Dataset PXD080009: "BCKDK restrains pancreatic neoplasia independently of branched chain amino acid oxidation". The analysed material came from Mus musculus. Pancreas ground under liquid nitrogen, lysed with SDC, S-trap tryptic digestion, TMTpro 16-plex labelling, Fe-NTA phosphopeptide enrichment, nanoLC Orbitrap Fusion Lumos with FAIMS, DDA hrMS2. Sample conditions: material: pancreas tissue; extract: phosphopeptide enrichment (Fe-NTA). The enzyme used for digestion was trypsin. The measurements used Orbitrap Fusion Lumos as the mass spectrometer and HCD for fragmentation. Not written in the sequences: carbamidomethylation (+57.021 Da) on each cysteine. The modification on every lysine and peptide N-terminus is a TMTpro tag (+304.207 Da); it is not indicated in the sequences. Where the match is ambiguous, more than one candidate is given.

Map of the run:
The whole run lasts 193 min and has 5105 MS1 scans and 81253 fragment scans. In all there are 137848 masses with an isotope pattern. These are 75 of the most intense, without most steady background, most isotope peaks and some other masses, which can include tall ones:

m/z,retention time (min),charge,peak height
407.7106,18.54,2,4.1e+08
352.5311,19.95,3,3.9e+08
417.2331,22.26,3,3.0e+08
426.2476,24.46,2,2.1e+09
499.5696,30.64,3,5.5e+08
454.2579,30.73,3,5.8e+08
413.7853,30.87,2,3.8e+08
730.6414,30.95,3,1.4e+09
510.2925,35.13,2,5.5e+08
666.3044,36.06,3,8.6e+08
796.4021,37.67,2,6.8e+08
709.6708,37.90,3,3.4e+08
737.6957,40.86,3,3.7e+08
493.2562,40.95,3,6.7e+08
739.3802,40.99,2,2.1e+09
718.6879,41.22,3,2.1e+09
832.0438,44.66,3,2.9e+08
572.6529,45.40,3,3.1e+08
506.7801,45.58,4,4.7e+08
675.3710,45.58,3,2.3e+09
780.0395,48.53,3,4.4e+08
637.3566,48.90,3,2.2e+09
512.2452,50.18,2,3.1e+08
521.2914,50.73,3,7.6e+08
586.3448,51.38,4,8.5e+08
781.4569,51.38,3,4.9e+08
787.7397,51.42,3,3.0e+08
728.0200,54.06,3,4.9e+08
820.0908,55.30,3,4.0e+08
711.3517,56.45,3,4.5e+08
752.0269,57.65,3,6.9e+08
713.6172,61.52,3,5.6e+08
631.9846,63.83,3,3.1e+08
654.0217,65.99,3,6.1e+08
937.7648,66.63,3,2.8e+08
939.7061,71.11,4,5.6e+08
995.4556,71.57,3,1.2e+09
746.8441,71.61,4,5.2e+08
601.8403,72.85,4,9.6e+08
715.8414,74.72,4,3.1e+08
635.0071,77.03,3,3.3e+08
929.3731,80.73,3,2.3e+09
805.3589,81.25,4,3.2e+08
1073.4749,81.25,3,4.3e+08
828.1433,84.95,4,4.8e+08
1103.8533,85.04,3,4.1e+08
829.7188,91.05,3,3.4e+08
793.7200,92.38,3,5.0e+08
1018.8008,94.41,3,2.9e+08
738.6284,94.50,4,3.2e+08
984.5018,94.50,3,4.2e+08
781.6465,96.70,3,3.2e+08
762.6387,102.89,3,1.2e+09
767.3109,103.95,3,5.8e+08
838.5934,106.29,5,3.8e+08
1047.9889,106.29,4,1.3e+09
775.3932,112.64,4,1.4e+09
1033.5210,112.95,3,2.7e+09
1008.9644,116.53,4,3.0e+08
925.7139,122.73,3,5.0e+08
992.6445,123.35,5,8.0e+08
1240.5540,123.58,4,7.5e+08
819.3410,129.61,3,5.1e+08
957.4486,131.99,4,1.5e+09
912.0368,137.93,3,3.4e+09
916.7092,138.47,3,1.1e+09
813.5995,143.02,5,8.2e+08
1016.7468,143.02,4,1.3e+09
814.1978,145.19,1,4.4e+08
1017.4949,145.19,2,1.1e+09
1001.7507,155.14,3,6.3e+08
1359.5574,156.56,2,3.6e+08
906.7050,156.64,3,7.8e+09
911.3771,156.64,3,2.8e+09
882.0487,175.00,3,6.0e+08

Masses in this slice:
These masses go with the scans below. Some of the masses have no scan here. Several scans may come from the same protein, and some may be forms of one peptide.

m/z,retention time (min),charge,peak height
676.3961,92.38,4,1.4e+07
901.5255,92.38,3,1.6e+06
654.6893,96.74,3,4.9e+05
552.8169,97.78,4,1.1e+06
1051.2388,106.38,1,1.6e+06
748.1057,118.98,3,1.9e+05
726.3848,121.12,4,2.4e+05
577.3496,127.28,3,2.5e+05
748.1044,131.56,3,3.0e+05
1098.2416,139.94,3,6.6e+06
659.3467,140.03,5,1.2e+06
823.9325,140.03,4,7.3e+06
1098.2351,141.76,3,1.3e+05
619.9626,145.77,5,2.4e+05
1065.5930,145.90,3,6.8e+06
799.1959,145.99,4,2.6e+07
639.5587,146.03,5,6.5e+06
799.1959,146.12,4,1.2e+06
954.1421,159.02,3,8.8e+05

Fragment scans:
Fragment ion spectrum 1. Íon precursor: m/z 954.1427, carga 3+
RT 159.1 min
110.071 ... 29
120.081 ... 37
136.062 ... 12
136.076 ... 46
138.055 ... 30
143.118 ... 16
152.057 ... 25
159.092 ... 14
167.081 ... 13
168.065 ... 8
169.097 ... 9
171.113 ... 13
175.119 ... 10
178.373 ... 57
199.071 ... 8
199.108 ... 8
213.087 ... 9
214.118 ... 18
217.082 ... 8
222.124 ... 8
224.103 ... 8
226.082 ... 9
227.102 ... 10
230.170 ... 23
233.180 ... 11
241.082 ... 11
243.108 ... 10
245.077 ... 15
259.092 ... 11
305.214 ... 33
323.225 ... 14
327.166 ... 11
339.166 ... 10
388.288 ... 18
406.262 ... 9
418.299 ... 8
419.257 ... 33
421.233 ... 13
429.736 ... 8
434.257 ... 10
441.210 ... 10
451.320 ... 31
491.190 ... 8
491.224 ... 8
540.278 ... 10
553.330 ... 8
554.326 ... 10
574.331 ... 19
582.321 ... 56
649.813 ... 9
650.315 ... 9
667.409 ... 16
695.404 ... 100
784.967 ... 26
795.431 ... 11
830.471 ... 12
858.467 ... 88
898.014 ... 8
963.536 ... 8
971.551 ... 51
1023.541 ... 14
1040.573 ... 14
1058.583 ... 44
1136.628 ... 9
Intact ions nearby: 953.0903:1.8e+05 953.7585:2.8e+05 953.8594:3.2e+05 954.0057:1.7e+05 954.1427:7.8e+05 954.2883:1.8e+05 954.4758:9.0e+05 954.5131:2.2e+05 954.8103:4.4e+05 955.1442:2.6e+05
Marked peaks: 419.26 (b1 +N); 582.32 (b2 +Y); 695.40 (b3 +L); 858.47 (b4 +Y); 971.55 (b5 +L); 1058.58 (b6 +S); 1040.57 (b6-H2O); 554.33 (a2); 667.41 (a3); 830.47 (a4); 327.17 (int. PTQ); 339.17 (int. SPPG); 441.21 (int. PTQN); 540.28 (int. PTQNV); 136.08 (Y immonium); 305.21 (tag ion)
Candidate sequences:
* NYLYLSPSGNTSPPGS[+79.9663]PTQNVGLL - 45%
* NYLYLSPSGNTS[+79.9663]PPGSPTQNVGLL - 20%
* NYLYLSPSGNTSPPGSPT[+79.9663]QNVGLL - 10%
* NYLYLSPS[+79.9663]GNTSPPGSPTQNVGLL - 5%
The peaks do not settle the modification site.
From: Tumor protein D52 (Tpd52, Q62393), if the peptide is right

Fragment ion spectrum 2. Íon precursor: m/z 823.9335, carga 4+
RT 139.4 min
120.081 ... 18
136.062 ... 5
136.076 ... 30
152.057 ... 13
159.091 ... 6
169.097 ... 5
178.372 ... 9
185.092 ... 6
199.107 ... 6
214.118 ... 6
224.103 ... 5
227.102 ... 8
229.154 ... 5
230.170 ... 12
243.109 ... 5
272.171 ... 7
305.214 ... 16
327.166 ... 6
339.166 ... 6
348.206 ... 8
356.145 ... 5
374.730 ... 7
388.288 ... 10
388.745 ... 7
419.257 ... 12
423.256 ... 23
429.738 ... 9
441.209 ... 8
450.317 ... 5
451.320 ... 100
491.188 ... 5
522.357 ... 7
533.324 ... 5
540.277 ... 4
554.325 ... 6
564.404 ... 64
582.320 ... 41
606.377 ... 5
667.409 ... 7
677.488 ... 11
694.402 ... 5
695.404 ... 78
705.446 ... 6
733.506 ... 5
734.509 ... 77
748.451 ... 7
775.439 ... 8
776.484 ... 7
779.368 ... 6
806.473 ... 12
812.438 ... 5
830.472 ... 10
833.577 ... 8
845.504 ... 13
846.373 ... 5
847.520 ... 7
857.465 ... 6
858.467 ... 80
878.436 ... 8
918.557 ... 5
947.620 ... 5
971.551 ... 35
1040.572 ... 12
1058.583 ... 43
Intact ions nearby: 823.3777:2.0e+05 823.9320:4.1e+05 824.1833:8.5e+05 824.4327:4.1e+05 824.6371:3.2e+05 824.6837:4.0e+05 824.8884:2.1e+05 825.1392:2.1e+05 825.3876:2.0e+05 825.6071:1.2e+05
Marked peaks: 451.32 (y1 +K); 564.40 (y2 +L); 677.49 (y3 +L); 734.51 (y4 +G); 833.58 (y5 +V); 947.62 (y6 +N); 806.47 (y13(2+)); 419.26 (b1 +N); 582.32 (b2 +Y); 695.40 (b3 +L); 858.47 (b4 +Y); 971.55 (b5 +L); 1058.58 (b6 +S); 1040.57 (b6-H2O); 554.33 (a2); 667.41 (a3); 830.47 (a4); 185.09 (int. SP); 199.11 (int. PT); 214.12 (int. NV); 243.11 (int. QN); 327.17 (int. PTQ); 339.17 (int. PPGS); 441.21 (int. PTQN); 540.28 (int. PTQNV); 136.08 (Y immonium); 305.21 (tag ion)
Candidate sequences:
* NYLYLSPSGNTS[+79.9663]PPGSPTQNVGLLK - 65%
* NYLYLSPSGNTSPPGS[+79.9663]PTQNVGLLK - 10%
* NYLYLSPS[+79.9663]GNTSPPGSPTQNVGLLK - 10%
* NYLYLSPSGNT[+79.9663]SPPGSPTQNVGLLK - 5%
The peaks do not settle the modification site.
From: Tumor protein D52 (Tpd52, Q62393)

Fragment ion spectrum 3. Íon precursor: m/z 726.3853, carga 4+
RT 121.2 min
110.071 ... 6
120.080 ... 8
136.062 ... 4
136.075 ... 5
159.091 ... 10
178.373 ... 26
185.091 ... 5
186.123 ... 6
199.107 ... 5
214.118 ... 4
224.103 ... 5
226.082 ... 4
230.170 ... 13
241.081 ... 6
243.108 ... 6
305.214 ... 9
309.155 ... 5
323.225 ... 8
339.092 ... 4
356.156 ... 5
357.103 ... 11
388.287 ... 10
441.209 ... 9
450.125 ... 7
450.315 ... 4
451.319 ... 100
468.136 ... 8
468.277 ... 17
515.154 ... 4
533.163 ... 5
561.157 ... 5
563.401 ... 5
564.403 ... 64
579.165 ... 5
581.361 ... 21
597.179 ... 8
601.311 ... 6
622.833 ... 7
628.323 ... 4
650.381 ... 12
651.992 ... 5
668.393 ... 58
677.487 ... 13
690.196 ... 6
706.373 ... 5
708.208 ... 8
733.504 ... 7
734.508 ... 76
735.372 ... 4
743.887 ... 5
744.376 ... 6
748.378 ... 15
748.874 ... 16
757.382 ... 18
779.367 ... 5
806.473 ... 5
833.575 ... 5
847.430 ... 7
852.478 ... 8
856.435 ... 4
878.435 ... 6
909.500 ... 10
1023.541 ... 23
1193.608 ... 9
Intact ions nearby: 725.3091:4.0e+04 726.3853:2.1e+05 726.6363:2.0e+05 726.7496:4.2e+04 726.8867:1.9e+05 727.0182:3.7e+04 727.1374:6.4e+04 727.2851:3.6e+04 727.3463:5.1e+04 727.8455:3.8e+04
Marked peaks: 451.32 (y1 +K); 564.40 (y2 +L); 677.49 (y3 +L); 734.51 (y4 +G); 833.58 (y5 +V); 806.47 (y13(2+)); 468.28 (b1 +Y); 581.36 (b2 +L); 668.39 (b3 +S); 852.48 (b5 +PS); 909.50 (b6 +G); 1023.54 (b7 +N); 650.38 (b3-H2O); 1193.61 (b9-H3PO4); 185.09 (int. SP); 186.12 (int. NV-CO); 199.11 (int. PT); 214.12 (int. NV); 243.11 (int. QN); 356.16 (int. PSGN); 441.21 (int. PTQN); 136.08 (Y immonium); 305.21 (tag ion)
Candidate sequences:
* YLSPSGNTS[+79.9663]PPGSPTQNVGLLK - 75%
* YLSPSGNTSPPGS[+79.9663]PTQNVGLLK - 15%
* YLSPSGNT[+79.9663]SPPGSPTQNVGLLK - 5%
The peaks do not settle the modification site.
From: Tumor protein D52 (Tpd52, Q62393)

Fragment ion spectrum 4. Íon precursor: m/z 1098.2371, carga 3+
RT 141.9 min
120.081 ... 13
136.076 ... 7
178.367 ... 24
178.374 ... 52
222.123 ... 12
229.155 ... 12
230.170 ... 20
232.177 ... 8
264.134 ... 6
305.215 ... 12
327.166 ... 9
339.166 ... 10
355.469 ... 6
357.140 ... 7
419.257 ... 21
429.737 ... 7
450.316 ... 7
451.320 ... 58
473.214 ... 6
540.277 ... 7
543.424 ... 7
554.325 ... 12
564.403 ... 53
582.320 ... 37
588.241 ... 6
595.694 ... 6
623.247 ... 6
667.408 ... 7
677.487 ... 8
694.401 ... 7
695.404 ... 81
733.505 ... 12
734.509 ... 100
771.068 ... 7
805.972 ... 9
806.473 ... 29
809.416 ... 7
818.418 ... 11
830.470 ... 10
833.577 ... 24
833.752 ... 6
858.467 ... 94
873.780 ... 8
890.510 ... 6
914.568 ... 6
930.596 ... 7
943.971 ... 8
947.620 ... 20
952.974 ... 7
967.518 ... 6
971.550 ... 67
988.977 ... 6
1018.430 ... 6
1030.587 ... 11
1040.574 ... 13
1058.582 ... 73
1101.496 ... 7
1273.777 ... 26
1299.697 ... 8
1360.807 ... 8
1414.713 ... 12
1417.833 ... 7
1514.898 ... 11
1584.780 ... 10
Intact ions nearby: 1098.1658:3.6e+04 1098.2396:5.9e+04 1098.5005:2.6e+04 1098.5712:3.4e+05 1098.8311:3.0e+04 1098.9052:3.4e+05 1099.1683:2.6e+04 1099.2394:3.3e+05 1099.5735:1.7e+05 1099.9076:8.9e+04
Marked peaks: 451.32 (y1 +K); 564.40 (y2 +L); 677.49 (y3 +L); 734.51 (y4 +G); 833.58 (y5 +V); 947.62 (y6 +N); 1273.78 (y9 +PTQ); 1360.81 (y10 +S); 1417.83 (y11 +G); 1514.90 (y12 +P); 806.47 (y13(2+) +P); 419.26 (b1 +N); 582.32 (b2 +Y); 695.40 (b3 +L); 858.47 (b4 +Y); 971.55 (b5 +L); 1058.58 (b6 +S); 1299.70 (b9 +PSG); 930.60 (y6-NH3); 1040.57 (b6-H2O); 554.33 (a2); 667.41 (a3); 830.47 (a4); 1030.59 (a6); 327.17 (int. PTQ); 339.17 (int. PPGS); 540.28 (int. PTQNV); 136.08 (Y immonium); 305.22 (tag ion)
Candidate sequences:
* NYLYLSPSGNTS[+79.9663]PPGSPTQNVGLLK - 80%
* NYLYLSPSGNT[+79.9663]SPPGSPTQNVGLLK - 10%
* NYLYLSPS[+79.9663]GNTSPPGSPTQNVGLLK - 5%
The peaks do not settle the modification site.
From: Tumor protein D52 (Tpd52, Q62393)

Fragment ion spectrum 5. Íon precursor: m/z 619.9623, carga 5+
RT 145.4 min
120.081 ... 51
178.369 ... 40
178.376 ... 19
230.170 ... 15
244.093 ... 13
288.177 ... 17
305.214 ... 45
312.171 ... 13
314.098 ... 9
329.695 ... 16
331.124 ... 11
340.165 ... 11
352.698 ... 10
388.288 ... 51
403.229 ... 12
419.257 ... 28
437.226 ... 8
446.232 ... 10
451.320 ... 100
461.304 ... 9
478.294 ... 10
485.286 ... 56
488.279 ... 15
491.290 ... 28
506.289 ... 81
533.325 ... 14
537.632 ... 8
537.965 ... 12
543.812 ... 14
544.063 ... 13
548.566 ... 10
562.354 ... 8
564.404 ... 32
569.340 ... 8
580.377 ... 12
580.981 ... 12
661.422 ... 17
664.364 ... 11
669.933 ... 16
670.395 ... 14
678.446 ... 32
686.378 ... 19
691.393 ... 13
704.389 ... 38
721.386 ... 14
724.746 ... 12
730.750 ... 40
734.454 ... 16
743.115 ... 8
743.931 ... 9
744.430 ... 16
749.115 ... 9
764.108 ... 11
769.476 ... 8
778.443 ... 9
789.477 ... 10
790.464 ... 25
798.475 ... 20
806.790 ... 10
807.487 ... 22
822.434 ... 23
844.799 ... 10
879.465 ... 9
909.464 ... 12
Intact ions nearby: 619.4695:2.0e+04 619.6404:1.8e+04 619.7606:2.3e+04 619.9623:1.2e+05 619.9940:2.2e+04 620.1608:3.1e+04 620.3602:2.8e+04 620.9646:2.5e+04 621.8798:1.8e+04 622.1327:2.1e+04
Marked peaks: 451.32 (y1 +K); 564.40 (y2 +L); 678.45 (y3 +N); 807.49 (y4 +E); 669.93 (y6(2+) +KV); 734.45 (y7(2+) +E); 749.12 (y11(3+)); 419.26 (b1 +N); 506.29 (b2 +S); 704.39 (b4 +PT); 879.47 (b10(2+)); 730.75 (b11(3+) +K); 806.79 (b13(3+) +VE); 844.80 (b14(3+) +N); 661.42 (y3-NH3); 789.48 (y4-H2O); 790.46 (y4-NH3); 488.28 (b2-H2O); 686.38 (b4-H2O); 478.29 (a2); 244.09 (int. EN); 562.35 (int. EK); 580.38 (int. FK); 691.39 (int. EEK); 778.44 (int. KS[-18.0106]FE); 120.08 (F immonium); 305.21 (tag ion)
Candidate sequences:
* NSPTFKS[-18.0106]FEEKVENLK - 75%
* NSPTFKSFE[-18.0106]EKVENLK - 10%
The peaks do not settle the modification site.
From: Tumor protein D52 (Tpd52, Q62393)

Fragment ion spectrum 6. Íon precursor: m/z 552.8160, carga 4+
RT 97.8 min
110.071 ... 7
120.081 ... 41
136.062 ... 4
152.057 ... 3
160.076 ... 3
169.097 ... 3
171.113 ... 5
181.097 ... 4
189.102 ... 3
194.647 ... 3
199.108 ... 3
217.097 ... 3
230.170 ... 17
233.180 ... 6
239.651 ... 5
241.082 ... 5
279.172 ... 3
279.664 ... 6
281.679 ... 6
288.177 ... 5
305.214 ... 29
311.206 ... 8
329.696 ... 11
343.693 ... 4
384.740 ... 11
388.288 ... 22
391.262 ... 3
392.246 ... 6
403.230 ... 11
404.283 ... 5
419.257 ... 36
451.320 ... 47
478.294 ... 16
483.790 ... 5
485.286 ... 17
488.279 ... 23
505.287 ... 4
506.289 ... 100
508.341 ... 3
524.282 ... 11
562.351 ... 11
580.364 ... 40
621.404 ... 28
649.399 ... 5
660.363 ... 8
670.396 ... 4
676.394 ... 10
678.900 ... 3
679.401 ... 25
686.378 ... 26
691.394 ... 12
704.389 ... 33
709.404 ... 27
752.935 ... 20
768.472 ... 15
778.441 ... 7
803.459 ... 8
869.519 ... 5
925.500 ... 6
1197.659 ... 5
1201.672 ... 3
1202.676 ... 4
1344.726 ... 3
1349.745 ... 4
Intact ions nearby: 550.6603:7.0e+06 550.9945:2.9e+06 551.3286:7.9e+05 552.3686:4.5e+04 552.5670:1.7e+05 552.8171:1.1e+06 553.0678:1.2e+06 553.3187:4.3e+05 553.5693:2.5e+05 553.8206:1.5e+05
Marked peaks: 451.32 (y1 +K); 580.36 (y2 +E); 709.40 (y3 +E); 925.50 (y5 +S[-18.0106]F); 679.40 (y6(2+) +K); 752.94 (y7(2+) +F); 803.46 (y8(2+) +T); 419.26 (b1 +N); 506.29 (b2 +S); 704.39 (b4 +PT); 562.35 (y2-H2O); 281.68 (y2-H2O(2+)); 691.39 (y3-H2O); 670.40 (y6-H2O(2+)); 488.28 (b2-H2O); 686.38 (b4-H2O); 391.26 (a1); 478.29 (a2); 676.39 (a4); 171.11 (int. PT-CO); 181.10 (int. PT-H2O); 189.10 (int. S[-18.0106]F-CO); 199.11 (int. PT); 217.10 (int. S[-18.0106]F); 649.40 (int. FKS[-18.0106]); 778.44 (int. KS[-18.0106]FE); 120.08 (F immonium); 305.21 (tag ion)
Candidate sequences:
* NSPTFKS[-18.0106]FEEK - 85%
From: Tumor protein D52 (Tpd52, Q62393)

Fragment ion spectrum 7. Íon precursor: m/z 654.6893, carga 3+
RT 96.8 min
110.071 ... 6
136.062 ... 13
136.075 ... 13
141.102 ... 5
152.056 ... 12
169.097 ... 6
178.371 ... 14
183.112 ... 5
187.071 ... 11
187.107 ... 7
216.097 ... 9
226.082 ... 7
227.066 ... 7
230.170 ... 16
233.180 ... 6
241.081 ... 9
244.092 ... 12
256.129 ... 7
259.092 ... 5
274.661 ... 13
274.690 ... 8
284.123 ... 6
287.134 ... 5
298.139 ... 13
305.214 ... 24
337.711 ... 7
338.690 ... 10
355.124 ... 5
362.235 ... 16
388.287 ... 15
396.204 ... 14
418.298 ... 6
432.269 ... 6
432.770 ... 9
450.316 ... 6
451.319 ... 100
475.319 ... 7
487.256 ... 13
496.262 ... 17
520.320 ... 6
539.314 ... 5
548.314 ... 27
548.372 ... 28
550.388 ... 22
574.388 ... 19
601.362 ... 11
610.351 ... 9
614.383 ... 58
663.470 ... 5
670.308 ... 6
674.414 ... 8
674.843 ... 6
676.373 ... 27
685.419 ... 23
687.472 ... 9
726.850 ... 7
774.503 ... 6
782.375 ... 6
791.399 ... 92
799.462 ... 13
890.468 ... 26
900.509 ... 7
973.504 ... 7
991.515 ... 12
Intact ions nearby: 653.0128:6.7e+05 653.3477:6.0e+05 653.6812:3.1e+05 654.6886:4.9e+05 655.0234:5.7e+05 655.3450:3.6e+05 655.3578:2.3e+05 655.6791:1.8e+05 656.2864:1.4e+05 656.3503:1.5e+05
Marked peaks: 451.32 (y1 +K); 614.38 (y2 +Y); 685.42 (y3 +A); 799.46 (y4 +N); 900.51 (y5 +T); 362.24 (b1 +G); 548.31 (b2 +W); 676.37 (b3 +Q); 791.40 (b4 +D); 890.47 (b5 +V); 991.52 (b6 +T); 973.50 (b6-H2O); 520.32 (a2); 216.10 (int. TN); 244.09 (int. QD); 287.13 (int. ATN); 136.08 (Y immonium); 305.21 (tag ion)
Candidate sequences:
* GWQDVTATNAYK - 99%
From: Tumor protein D52 (Tpd52, Q62393)

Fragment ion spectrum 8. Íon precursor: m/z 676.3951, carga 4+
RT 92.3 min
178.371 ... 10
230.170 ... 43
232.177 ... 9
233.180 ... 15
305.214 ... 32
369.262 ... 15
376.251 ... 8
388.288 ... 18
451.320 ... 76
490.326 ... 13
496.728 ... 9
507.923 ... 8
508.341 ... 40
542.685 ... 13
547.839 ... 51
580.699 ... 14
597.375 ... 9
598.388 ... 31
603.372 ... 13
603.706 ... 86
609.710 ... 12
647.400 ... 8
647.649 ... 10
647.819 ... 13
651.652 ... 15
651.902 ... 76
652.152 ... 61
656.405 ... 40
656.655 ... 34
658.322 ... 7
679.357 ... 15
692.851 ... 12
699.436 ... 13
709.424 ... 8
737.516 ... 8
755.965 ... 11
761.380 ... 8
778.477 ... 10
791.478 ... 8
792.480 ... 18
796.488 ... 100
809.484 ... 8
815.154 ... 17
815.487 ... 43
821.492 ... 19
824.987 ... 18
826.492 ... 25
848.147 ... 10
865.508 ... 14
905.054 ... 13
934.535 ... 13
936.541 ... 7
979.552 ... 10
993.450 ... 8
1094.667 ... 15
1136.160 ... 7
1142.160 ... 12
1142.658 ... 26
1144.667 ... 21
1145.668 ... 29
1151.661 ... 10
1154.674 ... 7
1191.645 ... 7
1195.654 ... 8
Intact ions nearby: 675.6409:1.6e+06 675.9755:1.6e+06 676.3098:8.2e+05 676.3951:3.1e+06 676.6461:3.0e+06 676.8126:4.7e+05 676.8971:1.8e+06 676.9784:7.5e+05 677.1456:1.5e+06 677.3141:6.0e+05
Marked peaks: 451.32 (y1 +K); 598.39 (y2 +F); 699.44 (y3 +T); 796.49 (y4 +P); 737.52 (b1 +K); 369.26 (b1(2+)); 490.33 (b3(2+) +LE); 1094.67 (b4 +D); 547.84 (b4(2+)); 597.38 (b5(2+) +V); 542.69 (b6(3+) +K); 580.70 (b7(3+) +N); 778.48 (y4-H2O); 865.51 (y5-H3PO4); 979.55 (y6-H3PO4); 755.97 (y8-H3PO4(2+)); 934.54 (y11-H3PO4(2+)); 905.05 (b8-H3PO4(2+)); 651.90 (precursor-H3PO4(4+)); 647.40 (int. DVK); 305.21 (tag ion); 652.15 (precursor-H3PO4(4+) iso1)
Candidate sequences:
* KLEDVKNS[+79.9663]PTFK - 99%
From: Tumor protein D52 (Tpd52, Q62393)

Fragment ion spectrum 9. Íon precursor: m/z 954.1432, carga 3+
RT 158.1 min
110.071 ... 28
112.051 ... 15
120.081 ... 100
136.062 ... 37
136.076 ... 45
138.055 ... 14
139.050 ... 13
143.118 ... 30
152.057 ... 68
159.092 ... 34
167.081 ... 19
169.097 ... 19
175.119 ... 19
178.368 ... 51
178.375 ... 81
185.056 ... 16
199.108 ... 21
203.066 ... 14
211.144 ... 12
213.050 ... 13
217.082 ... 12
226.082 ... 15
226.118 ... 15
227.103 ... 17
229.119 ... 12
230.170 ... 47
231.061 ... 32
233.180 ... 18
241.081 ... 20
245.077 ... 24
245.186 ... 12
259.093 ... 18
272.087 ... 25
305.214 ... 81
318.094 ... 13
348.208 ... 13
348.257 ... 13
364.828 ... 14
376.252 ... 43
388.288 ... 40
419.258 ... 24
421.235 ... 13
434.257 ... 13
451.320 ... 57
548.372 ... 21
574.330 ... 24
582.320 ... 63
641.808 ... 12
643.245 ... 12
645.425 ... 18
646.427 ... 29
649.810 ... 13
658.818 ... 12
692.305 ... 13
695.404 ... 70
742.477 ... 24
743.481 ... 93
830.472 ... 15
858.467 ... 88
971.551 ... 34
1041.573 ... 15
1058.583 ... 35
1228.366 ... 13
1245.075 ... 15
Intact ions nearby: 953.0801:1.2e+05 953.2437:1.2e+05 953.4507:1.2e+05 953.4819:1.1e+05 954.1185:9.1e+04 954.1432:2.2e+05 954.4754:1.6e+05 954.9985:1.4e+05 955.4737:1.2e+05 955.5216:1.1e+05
Marked peaks: 245.19 (y2 +LL); 419.26 (b1 +N); 582.32 (b2 +Y); 695.40 (b3 +L); 858.47 (b4 +Y); 971.55 (b5 +L); 1058.58 (b6 +S); 830.47 (a4); 136.08 (Y immonium); 305.21 (tag ion)
Candidate sequences:
* NYLYLSPSGNTSPPGS[+79.9663]PTQNVGLL - 40%
* NYLYLSPSGNTS[+79.9663]PPGSPTQNVGLL - 25%
* NYLYLSPS[+79.9663]GNTSPPGSPTQNVGLL - 10%
* NYLYLSPSGNTSPPGSPT[+79.9663]QNVGLL - 10%
The peaks do not settle the modification site.
From: Tumor protein D52 (Tpd52, Q62393)

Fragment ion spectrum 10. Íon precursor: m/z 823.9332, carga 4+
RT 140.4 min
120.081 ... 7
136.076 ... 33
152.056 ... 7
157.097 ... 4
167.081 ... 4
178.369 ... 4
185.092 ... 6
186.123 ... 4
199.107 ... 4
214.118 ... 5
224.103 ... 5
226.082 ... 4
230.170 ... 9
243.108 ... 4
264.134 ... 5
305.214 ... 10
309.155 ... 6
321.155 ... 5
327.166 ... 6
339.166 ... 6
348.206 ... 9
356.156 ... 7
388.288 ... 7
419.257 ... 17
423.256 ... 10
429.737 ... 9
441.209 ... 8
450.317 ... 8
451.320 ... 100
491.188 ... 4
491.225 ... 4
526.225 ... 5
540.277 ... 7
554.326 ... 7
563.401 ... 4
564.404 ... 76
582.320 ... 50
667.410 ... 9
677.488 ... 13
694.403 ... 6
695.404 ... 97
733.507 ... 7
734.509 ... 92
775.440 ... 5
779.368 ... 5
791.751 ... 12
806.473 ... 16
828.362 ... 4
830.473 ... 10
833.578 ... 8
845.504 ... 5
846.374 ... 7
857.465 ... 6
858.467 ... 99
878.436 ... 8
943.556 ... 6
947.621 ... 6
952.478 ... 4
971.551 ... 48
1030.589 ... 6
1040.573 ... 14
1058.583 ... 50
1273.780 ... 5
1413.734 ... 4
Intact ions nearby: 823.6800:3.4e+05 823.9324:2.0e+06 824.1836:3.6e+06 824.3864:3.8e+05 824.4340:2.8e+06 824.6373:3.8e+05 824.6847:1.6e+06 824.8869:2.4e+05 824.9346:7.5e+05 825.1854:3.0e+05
Marked peaks: 451.32 (y1 +K); 564.40 (y2 +L); 677.49 (y3 +L); 734.51 (y4 +G); 833.58 (y5 +V); 947.62 (y6 +N); 1273.78 (y9 +PTQ); 806.47 (y13(2+)); 419.26 (b1 +N); 582.32 (b2 +Y); 695.40 (b3 +L); 858.47 (b4 +Y); 971.55 (b5 +L); 1058.58 (b6 +S); 1413.73 (b10); 1040.57 (b6-H2O); 554.33 (a2); 667.41 (a3); 830.47 (a4); 943.56 (a5); 1030.59 (a6); 157.10 (int. VG); 167.08 (int. SP-H2O); 185.09 (int. SP); 186.12 (int. NV-CO); 199.11 (int. PT); 214.12 (int. NV); 243.11 (int. QN); 309.16 (int. PTQ-H2O); 327.17 (int. PTQ); 339.17 (int. PPGS); 356.16 (int. PSGN); 441.21 (int. PTQN); 540.28 (int. PTQNV); 136.08 (Y immonium); 305.21 (tag ion)
Candidate sequences:
* NYLYLSPSGNTS[+79.9663]PPGSPTQNVGLLK - 85%
* NYLYLSPSGNT[+79.9663]SPPGSPTQNVGLLK - 5%
The peaks do not settle the modification site.
From: Tumor protein D52 (Tpd52, Q62393)

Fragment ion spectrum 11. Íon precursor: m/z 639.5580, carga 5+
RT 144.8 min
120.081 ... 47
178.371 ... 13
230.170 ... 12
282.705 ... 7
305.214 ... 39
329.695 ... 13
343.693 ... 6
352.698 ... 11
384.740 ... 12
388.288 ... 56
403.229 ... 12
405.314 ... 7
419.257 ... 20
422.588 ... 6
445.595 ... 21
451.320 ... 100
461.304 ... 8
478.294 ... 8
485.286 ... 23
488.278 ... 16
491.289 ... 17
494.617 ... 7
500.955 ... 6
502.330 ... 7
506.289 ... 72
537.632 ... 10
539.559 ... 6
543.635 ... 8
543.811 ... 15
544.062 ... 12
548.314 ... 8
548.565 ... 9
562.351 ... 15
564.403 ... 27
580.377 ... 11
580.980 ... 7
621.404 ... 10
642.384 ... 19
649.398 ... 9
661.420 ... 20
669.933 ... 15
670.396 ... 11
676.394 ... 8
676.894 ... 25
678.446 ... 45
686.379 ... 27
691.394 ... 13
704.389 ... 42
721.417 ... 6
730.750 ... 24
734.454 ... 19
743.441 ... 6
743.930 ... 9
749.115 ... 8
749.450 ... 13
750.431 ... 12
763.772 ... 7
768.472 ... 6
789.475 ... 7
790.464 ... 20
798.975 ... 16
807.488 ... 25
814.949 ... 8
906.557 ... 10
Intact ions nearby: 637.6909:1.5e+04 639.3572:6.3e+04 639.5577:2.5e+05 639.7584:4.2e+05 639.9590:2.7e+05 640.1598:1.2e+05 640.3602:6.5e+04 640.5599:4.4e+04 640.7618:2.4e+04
Relative to scan 6, the neutral mass is about 985.52 Da heavier. The peaks in common include scan 6's b1, b2, b4 and y1.
Marked peaks: 451.32 (y1 +K); 564.40 (y2 +L); 282.71 (y2(2+)); 678.45 (y3 +N); 807.49 (y4 +E); 906.56 (y5 +V); 669.93 (y6(2+) +K); 734.45 (y7(2+) +E); 798.98 (y8(2+) +E); 419.26 (b1 +N); 506.29 (b2 +S); 704.39 (b4 +PT); 642.38 (b6(2+) +FK); 661.42 (y3-NH3); 789.48 (y4-H2O); 790.46 (y4-NH3); 488.28 (b2-H2O); 686.38 (b4-H2O); 676.89 (b7-H3PO4(2+)); 750.43 (b8-H3PO4(2+)); 814.95 (b9-H3PO4(2+)); 478.29 (a2); 676.39 (a4); 562.35 (int. EK); 580.38 (int. FK); 691.39 (int. EEK); 120.08 (F immonium); 305.21 (tag ion)
Candidate sequences:
* NSPTFKS[+79.9663]FEEKVENLK - 98%
From: Tumor protein D52 (Tpd52, Q62393)

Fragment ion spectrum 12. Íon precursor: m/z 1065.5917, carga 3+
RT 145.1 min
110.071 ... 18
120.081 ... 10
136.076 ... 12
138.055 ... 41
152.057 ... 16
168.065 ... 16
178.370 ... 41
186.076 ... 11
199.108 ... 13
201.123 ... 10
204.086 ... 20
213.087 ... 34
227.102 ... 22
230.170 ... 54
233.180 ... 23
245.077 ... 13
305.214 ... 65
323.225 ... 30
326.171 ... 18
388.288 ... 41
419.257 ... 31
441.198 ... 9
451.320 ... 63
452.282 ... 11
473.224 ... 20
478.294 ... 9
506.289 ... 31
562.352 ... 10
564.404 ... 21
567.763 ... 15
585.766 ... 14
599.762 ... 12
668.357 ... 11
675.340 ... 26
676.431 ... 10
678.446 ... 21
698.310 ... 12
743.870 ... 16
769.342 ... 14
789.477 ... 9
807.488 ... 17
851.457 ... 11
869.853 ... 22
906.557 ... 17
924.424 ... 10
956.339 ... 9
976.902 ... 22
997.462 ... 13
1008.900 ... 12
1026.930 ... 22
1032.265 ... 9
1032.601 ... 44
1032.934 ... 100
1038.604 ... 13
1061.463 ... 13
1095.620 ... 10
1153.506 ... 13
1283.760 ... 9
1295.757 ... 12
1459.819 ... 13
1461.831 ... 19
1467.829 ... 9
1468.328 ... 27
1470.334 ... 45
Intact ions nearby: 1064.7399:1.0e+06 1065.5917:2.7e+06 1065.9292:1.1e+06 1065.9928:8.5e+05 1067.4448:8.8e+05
Marked peaks: 451.32 (y1 +K); 564.40 (y2 +L); 678.45 (y3 +N); 807.49 (y4 +E); 906.56 (y5 +V); 419.26 (b1 +N); 506.29 (b2 +S); 851.46 (b5 +PTF); 1283.76 (b6 +K); 789.48 (y4-H2O); 1295.76 (y14-H3PO4(2+)); 1095.62 (b11-H3PO4(2+)); 478.29 (a2); 1032.60 (precursor-H3PO4(3+)); 120.08 (F immonium); 305.21 (tag ion); 1032.93 (precursor-H3PO4(3+) iso1)
Candidate sequences:
* NSPTFKS[+79.9663]FEEKVENLK isolated at M+1 - 98%
From: Tumor protein D52 (Tpd52, Q62393)

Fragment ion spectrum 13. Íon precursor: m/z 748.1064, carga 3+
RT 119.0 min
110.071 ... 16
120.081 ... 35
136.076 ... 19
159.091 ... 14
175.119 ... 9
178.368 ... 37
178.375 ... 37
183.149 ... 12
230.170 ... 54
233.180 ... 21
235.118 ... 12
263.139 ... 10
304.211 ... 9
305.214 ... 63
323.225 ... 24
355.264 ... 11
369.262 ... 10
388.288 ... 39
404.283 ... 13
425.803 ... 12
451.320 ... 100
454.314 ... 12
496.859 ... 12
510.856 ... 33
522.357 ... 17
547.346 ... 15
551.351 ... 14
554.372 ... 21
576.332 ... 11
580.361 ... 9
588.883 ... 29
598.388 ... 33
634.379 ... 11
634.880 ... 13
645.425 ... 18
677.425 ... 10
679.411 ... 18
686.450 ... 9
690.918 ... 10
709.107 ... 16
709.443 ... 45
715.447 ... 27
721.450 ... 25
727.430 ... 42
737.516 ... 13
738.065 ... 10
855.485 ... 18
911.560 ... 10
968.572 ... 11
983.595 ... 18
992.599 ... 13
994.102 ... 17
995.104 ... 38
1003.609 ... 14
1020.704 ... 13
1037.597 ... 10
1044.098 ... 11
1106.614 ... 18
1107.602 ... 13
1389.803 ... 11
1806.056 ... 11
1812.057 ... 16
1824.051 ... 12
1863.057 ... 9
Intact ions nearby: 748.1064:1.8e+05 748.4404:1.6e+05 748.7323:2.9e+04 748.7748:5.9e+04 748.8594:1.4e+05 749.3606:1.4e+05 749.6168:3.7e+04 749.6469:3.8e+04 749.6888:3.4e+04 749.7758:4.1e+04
Marked peaks: 451.32 (y1 +K); 598.39 (y2 +F); 727.43 (y3 +E); 855.49 (y4 +Q); 968.57 (y5 +L); 737.52 (b1 +K); 369.26 (b1(2+)); 425.80 (b2(2+) +L); 454.31 (b3(2+) +G); 1020.70 (b4 +I); 510.86 (b4(2+)); 554.37 (b5(2+) +S); 1037.60 (y6-H3PO4); 588.88 (b6-H3PO4(2+)); 645.43 (b7-H3PO4(2+)); 715.45 (precursor-H3PO4(3+)); 120.08 (F immonium); 305.21 (tag ion)
Candidate sequences:
* KLGISS[+79.9663]LQEFK - 98%
From: Tumor protein D52 (Tpd52, Q62393)

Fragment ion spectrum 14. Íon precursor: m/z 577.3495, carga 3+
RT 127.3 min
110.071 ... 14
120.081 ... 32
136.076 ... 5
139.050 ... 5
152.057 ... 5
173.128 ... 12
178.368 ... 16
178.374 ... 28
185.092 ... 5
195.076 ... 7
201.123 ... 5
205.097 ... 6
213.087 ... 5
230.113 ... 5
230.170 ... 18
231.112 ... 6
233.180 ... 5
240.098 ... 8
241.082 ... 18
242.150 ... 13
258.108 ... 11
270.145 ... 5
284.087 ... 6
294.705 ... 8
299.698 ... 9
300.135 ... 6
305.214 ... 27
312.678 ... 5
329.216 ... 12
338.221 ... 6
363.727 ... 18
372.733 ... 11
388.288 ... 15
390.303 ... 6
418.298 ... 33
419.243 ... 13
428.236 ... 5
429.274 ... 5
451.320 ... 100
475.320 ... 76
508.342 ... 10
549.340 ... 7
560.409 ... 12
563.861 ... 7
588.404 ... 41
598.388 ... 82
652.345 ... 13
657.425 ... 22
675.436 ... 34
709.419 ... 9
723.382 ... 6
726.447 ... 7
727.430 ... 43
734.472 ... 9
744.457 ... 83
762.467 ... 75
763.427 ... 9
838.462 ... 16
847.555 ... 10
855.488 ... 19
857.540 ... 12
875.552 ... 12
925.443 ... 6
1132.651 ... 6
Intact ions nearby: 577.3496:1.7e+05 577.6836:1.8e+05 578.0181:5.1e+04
Relative to scan 13, this peptide measures about 512.27 Da lighter. The peaks in common include scan 13's y1, y2, y3 and y4.
Marked peaks: 451.32 (y1 +K); 598.39 (y2 +F); 299.70 (y2(2+)); 727.43 (y3 +E); 855.49 (y4 +Q); 418.30 (b1 +L); 475.32 (b2 +G); 588.40 (b3 +I); 675.44 (b4 +S); 762.47 (b5 +S); 875.55 (b6 +L); 1132.65 (b8 +QE); 709.42 (y3-H2O); 838.46 (y4-NH3); 419.24 (y4-H2O(2+)); 657.43 (b4-H2O); 744.46 (b5-H2O); 857.54 (b6-H2O); 390.30 (a1); 560.41 (a3); 734.47 (a5); 847.56 (a6); 173.13 (int. IS-CO); 201.12 (int. IS); 230.11 (int. QE-CO); 240.10 (int. QE-H2O); 242.15 (int. LQ); 258.11 (int. QE); 120.08 (F immonium); 305.21 (tag ion)
Candidate sequences:
* LGISSLQEFK - 99%
From: Tumor protein D52 (Tpd52, Q62393)

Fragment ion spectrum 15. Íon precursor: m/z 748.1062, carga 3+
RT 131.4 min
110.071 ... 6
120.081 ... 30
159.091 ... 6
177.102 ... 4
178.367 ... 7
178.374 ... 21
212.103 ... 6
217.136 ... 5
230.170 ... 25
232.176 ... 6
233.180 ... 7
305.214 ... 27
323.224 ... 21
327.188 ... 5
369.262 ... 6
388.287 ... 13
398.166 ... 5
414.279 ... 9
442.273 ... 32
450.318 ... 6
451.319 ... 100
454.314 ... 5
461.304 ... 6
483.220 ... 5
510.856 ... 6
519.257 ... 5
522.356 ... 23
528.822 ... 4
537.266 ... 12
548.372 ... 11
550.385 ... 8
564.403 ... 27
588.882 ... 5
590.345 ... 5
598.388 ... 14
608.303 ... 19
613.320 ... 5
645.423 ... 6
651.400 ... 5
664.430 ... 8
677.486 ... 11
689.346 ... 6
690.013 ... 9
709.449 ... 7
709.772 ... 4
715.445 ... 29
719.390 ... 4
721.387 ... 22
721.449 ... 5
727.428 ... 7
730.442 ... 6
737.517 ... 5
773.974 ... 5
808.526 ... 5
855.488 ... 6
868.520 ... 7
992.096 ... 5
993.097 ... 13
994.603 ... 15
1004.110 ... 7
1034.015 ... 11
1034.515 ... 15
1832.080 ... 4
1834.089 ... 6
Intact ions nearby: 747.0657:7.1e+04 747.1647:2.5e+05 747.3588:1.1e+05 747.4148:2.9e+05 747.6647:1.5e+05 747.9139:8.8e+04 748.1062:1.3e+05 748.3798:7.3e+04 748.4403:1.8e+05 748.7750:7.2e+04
Same precursor as scan 13, but 12 min later. The peaks in common include scan 13's b1, b1(2+), b3(2+), b4(2+), y1, y2, y3 and y4.
Marked peaks: 451.32 (y1 +K); 598.39 (y2 +F); 727.43 (y3 +E); 855.49 (y4 +Q); 737.52 (b1 +K); 369.26 (b1(2+)); 454.31 (b3(2+) +LG); 510.86 (b4(2+) +I); 588.88 (b6-H3PO4(2+)); 645.42 (b7-H3PO4(2+)); 709.45 (b8-H3PO4(2+)); 773.97 (b9-H3PO4(2+)); 715.45 (precursor-H3PO4(3+)); 120.08 (F immonium); 305.21 (tag ion)
Candidate sequences:
* KLGISS[+79.9663]LQEFK - 60%
* KLGIS[+79.9663]SLQEFK - 40%
The peaks do not settle the modification site.
From: Tumor protein D52 (Tpd52, Q62393)

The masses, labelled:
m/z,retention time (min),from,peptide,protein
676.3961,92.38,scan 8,KLEDVKNS[+79.9663]PTFK,Tpd52
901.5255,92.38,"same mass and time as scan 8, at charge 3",KLEDVKNS[+79.9663]PTFK,Tpd52
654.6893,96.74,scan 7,GWQDVTATNAYK,Tpd52
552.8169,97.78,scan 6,NSPTFKS[-18.0106]FEEK,Tpd52
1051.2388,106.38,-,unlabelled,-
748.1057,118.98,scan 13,KLGISS[+79.9663]LQEFK,Tpd52
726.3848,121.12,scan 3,YLSPSGNTS[+79.9663]PPGSPTQNVGLLK (site uncertain),Tpd52
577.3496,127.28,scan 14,LGISSLQEFK,Tpd52
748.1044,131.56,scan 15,KLGISS[+79.9663]LQEFK (site uncertain),Tpd52
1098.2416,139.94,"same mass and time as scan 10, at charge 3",NYLYLSPSGNTS[+79.9663]PPGSPTQNVGLLK (site uncertain),Tpd52
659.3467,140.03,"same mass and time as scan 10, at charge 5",NYLYLSPSGNTS[+79.9663]PPGSPTQNVGLLK (site uncertain),Tpd52
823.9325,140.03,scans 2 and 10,NYLYLSPSGNTS[+79.9663]PPGSPTQNVGLLK (site uncertain),Tpd52
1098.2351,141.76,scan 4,NYLYLSPSGNTS[+79.9663]PPGSPTQNVGLLK (site uncertain),Tpd52
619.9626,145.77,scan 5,NSPTFKS[-18.0106]FEEKVENLK (site uncertain),Tpd52
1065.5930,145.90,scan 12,NSPTFKS[+79.9663]FEEKVENLK isolated at M+1,Tpd52
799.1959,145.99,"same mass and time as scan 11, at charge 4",NSPTFKS[+79.9663]FEEKVENLK,Tpd52
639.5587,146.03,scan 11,NSPTFKS[+79.9663]FEEKVENLK,Tpd52
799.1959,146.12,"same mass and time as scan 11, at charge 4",NSPTFKS[+79.9663]FEEKVENLK,Tpd52
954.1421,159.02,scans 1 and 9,NYLYLSPSGNTSPPGS[+79.9663]PTQNVGLL (only a guess),"Tpd52, if the peptide is right"

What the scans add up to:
- Scans 2, 3, 4, 5, 6, 7, 8, 9, 10, 11, 12, 13, 14 and 15: 9 peptides of Tumor protein D52 (Tpd52, Q62393). These scans cover residues 25-49, 109-119, 125-136 and 163-184 of its 224 residues. Scan 1 may belong here too.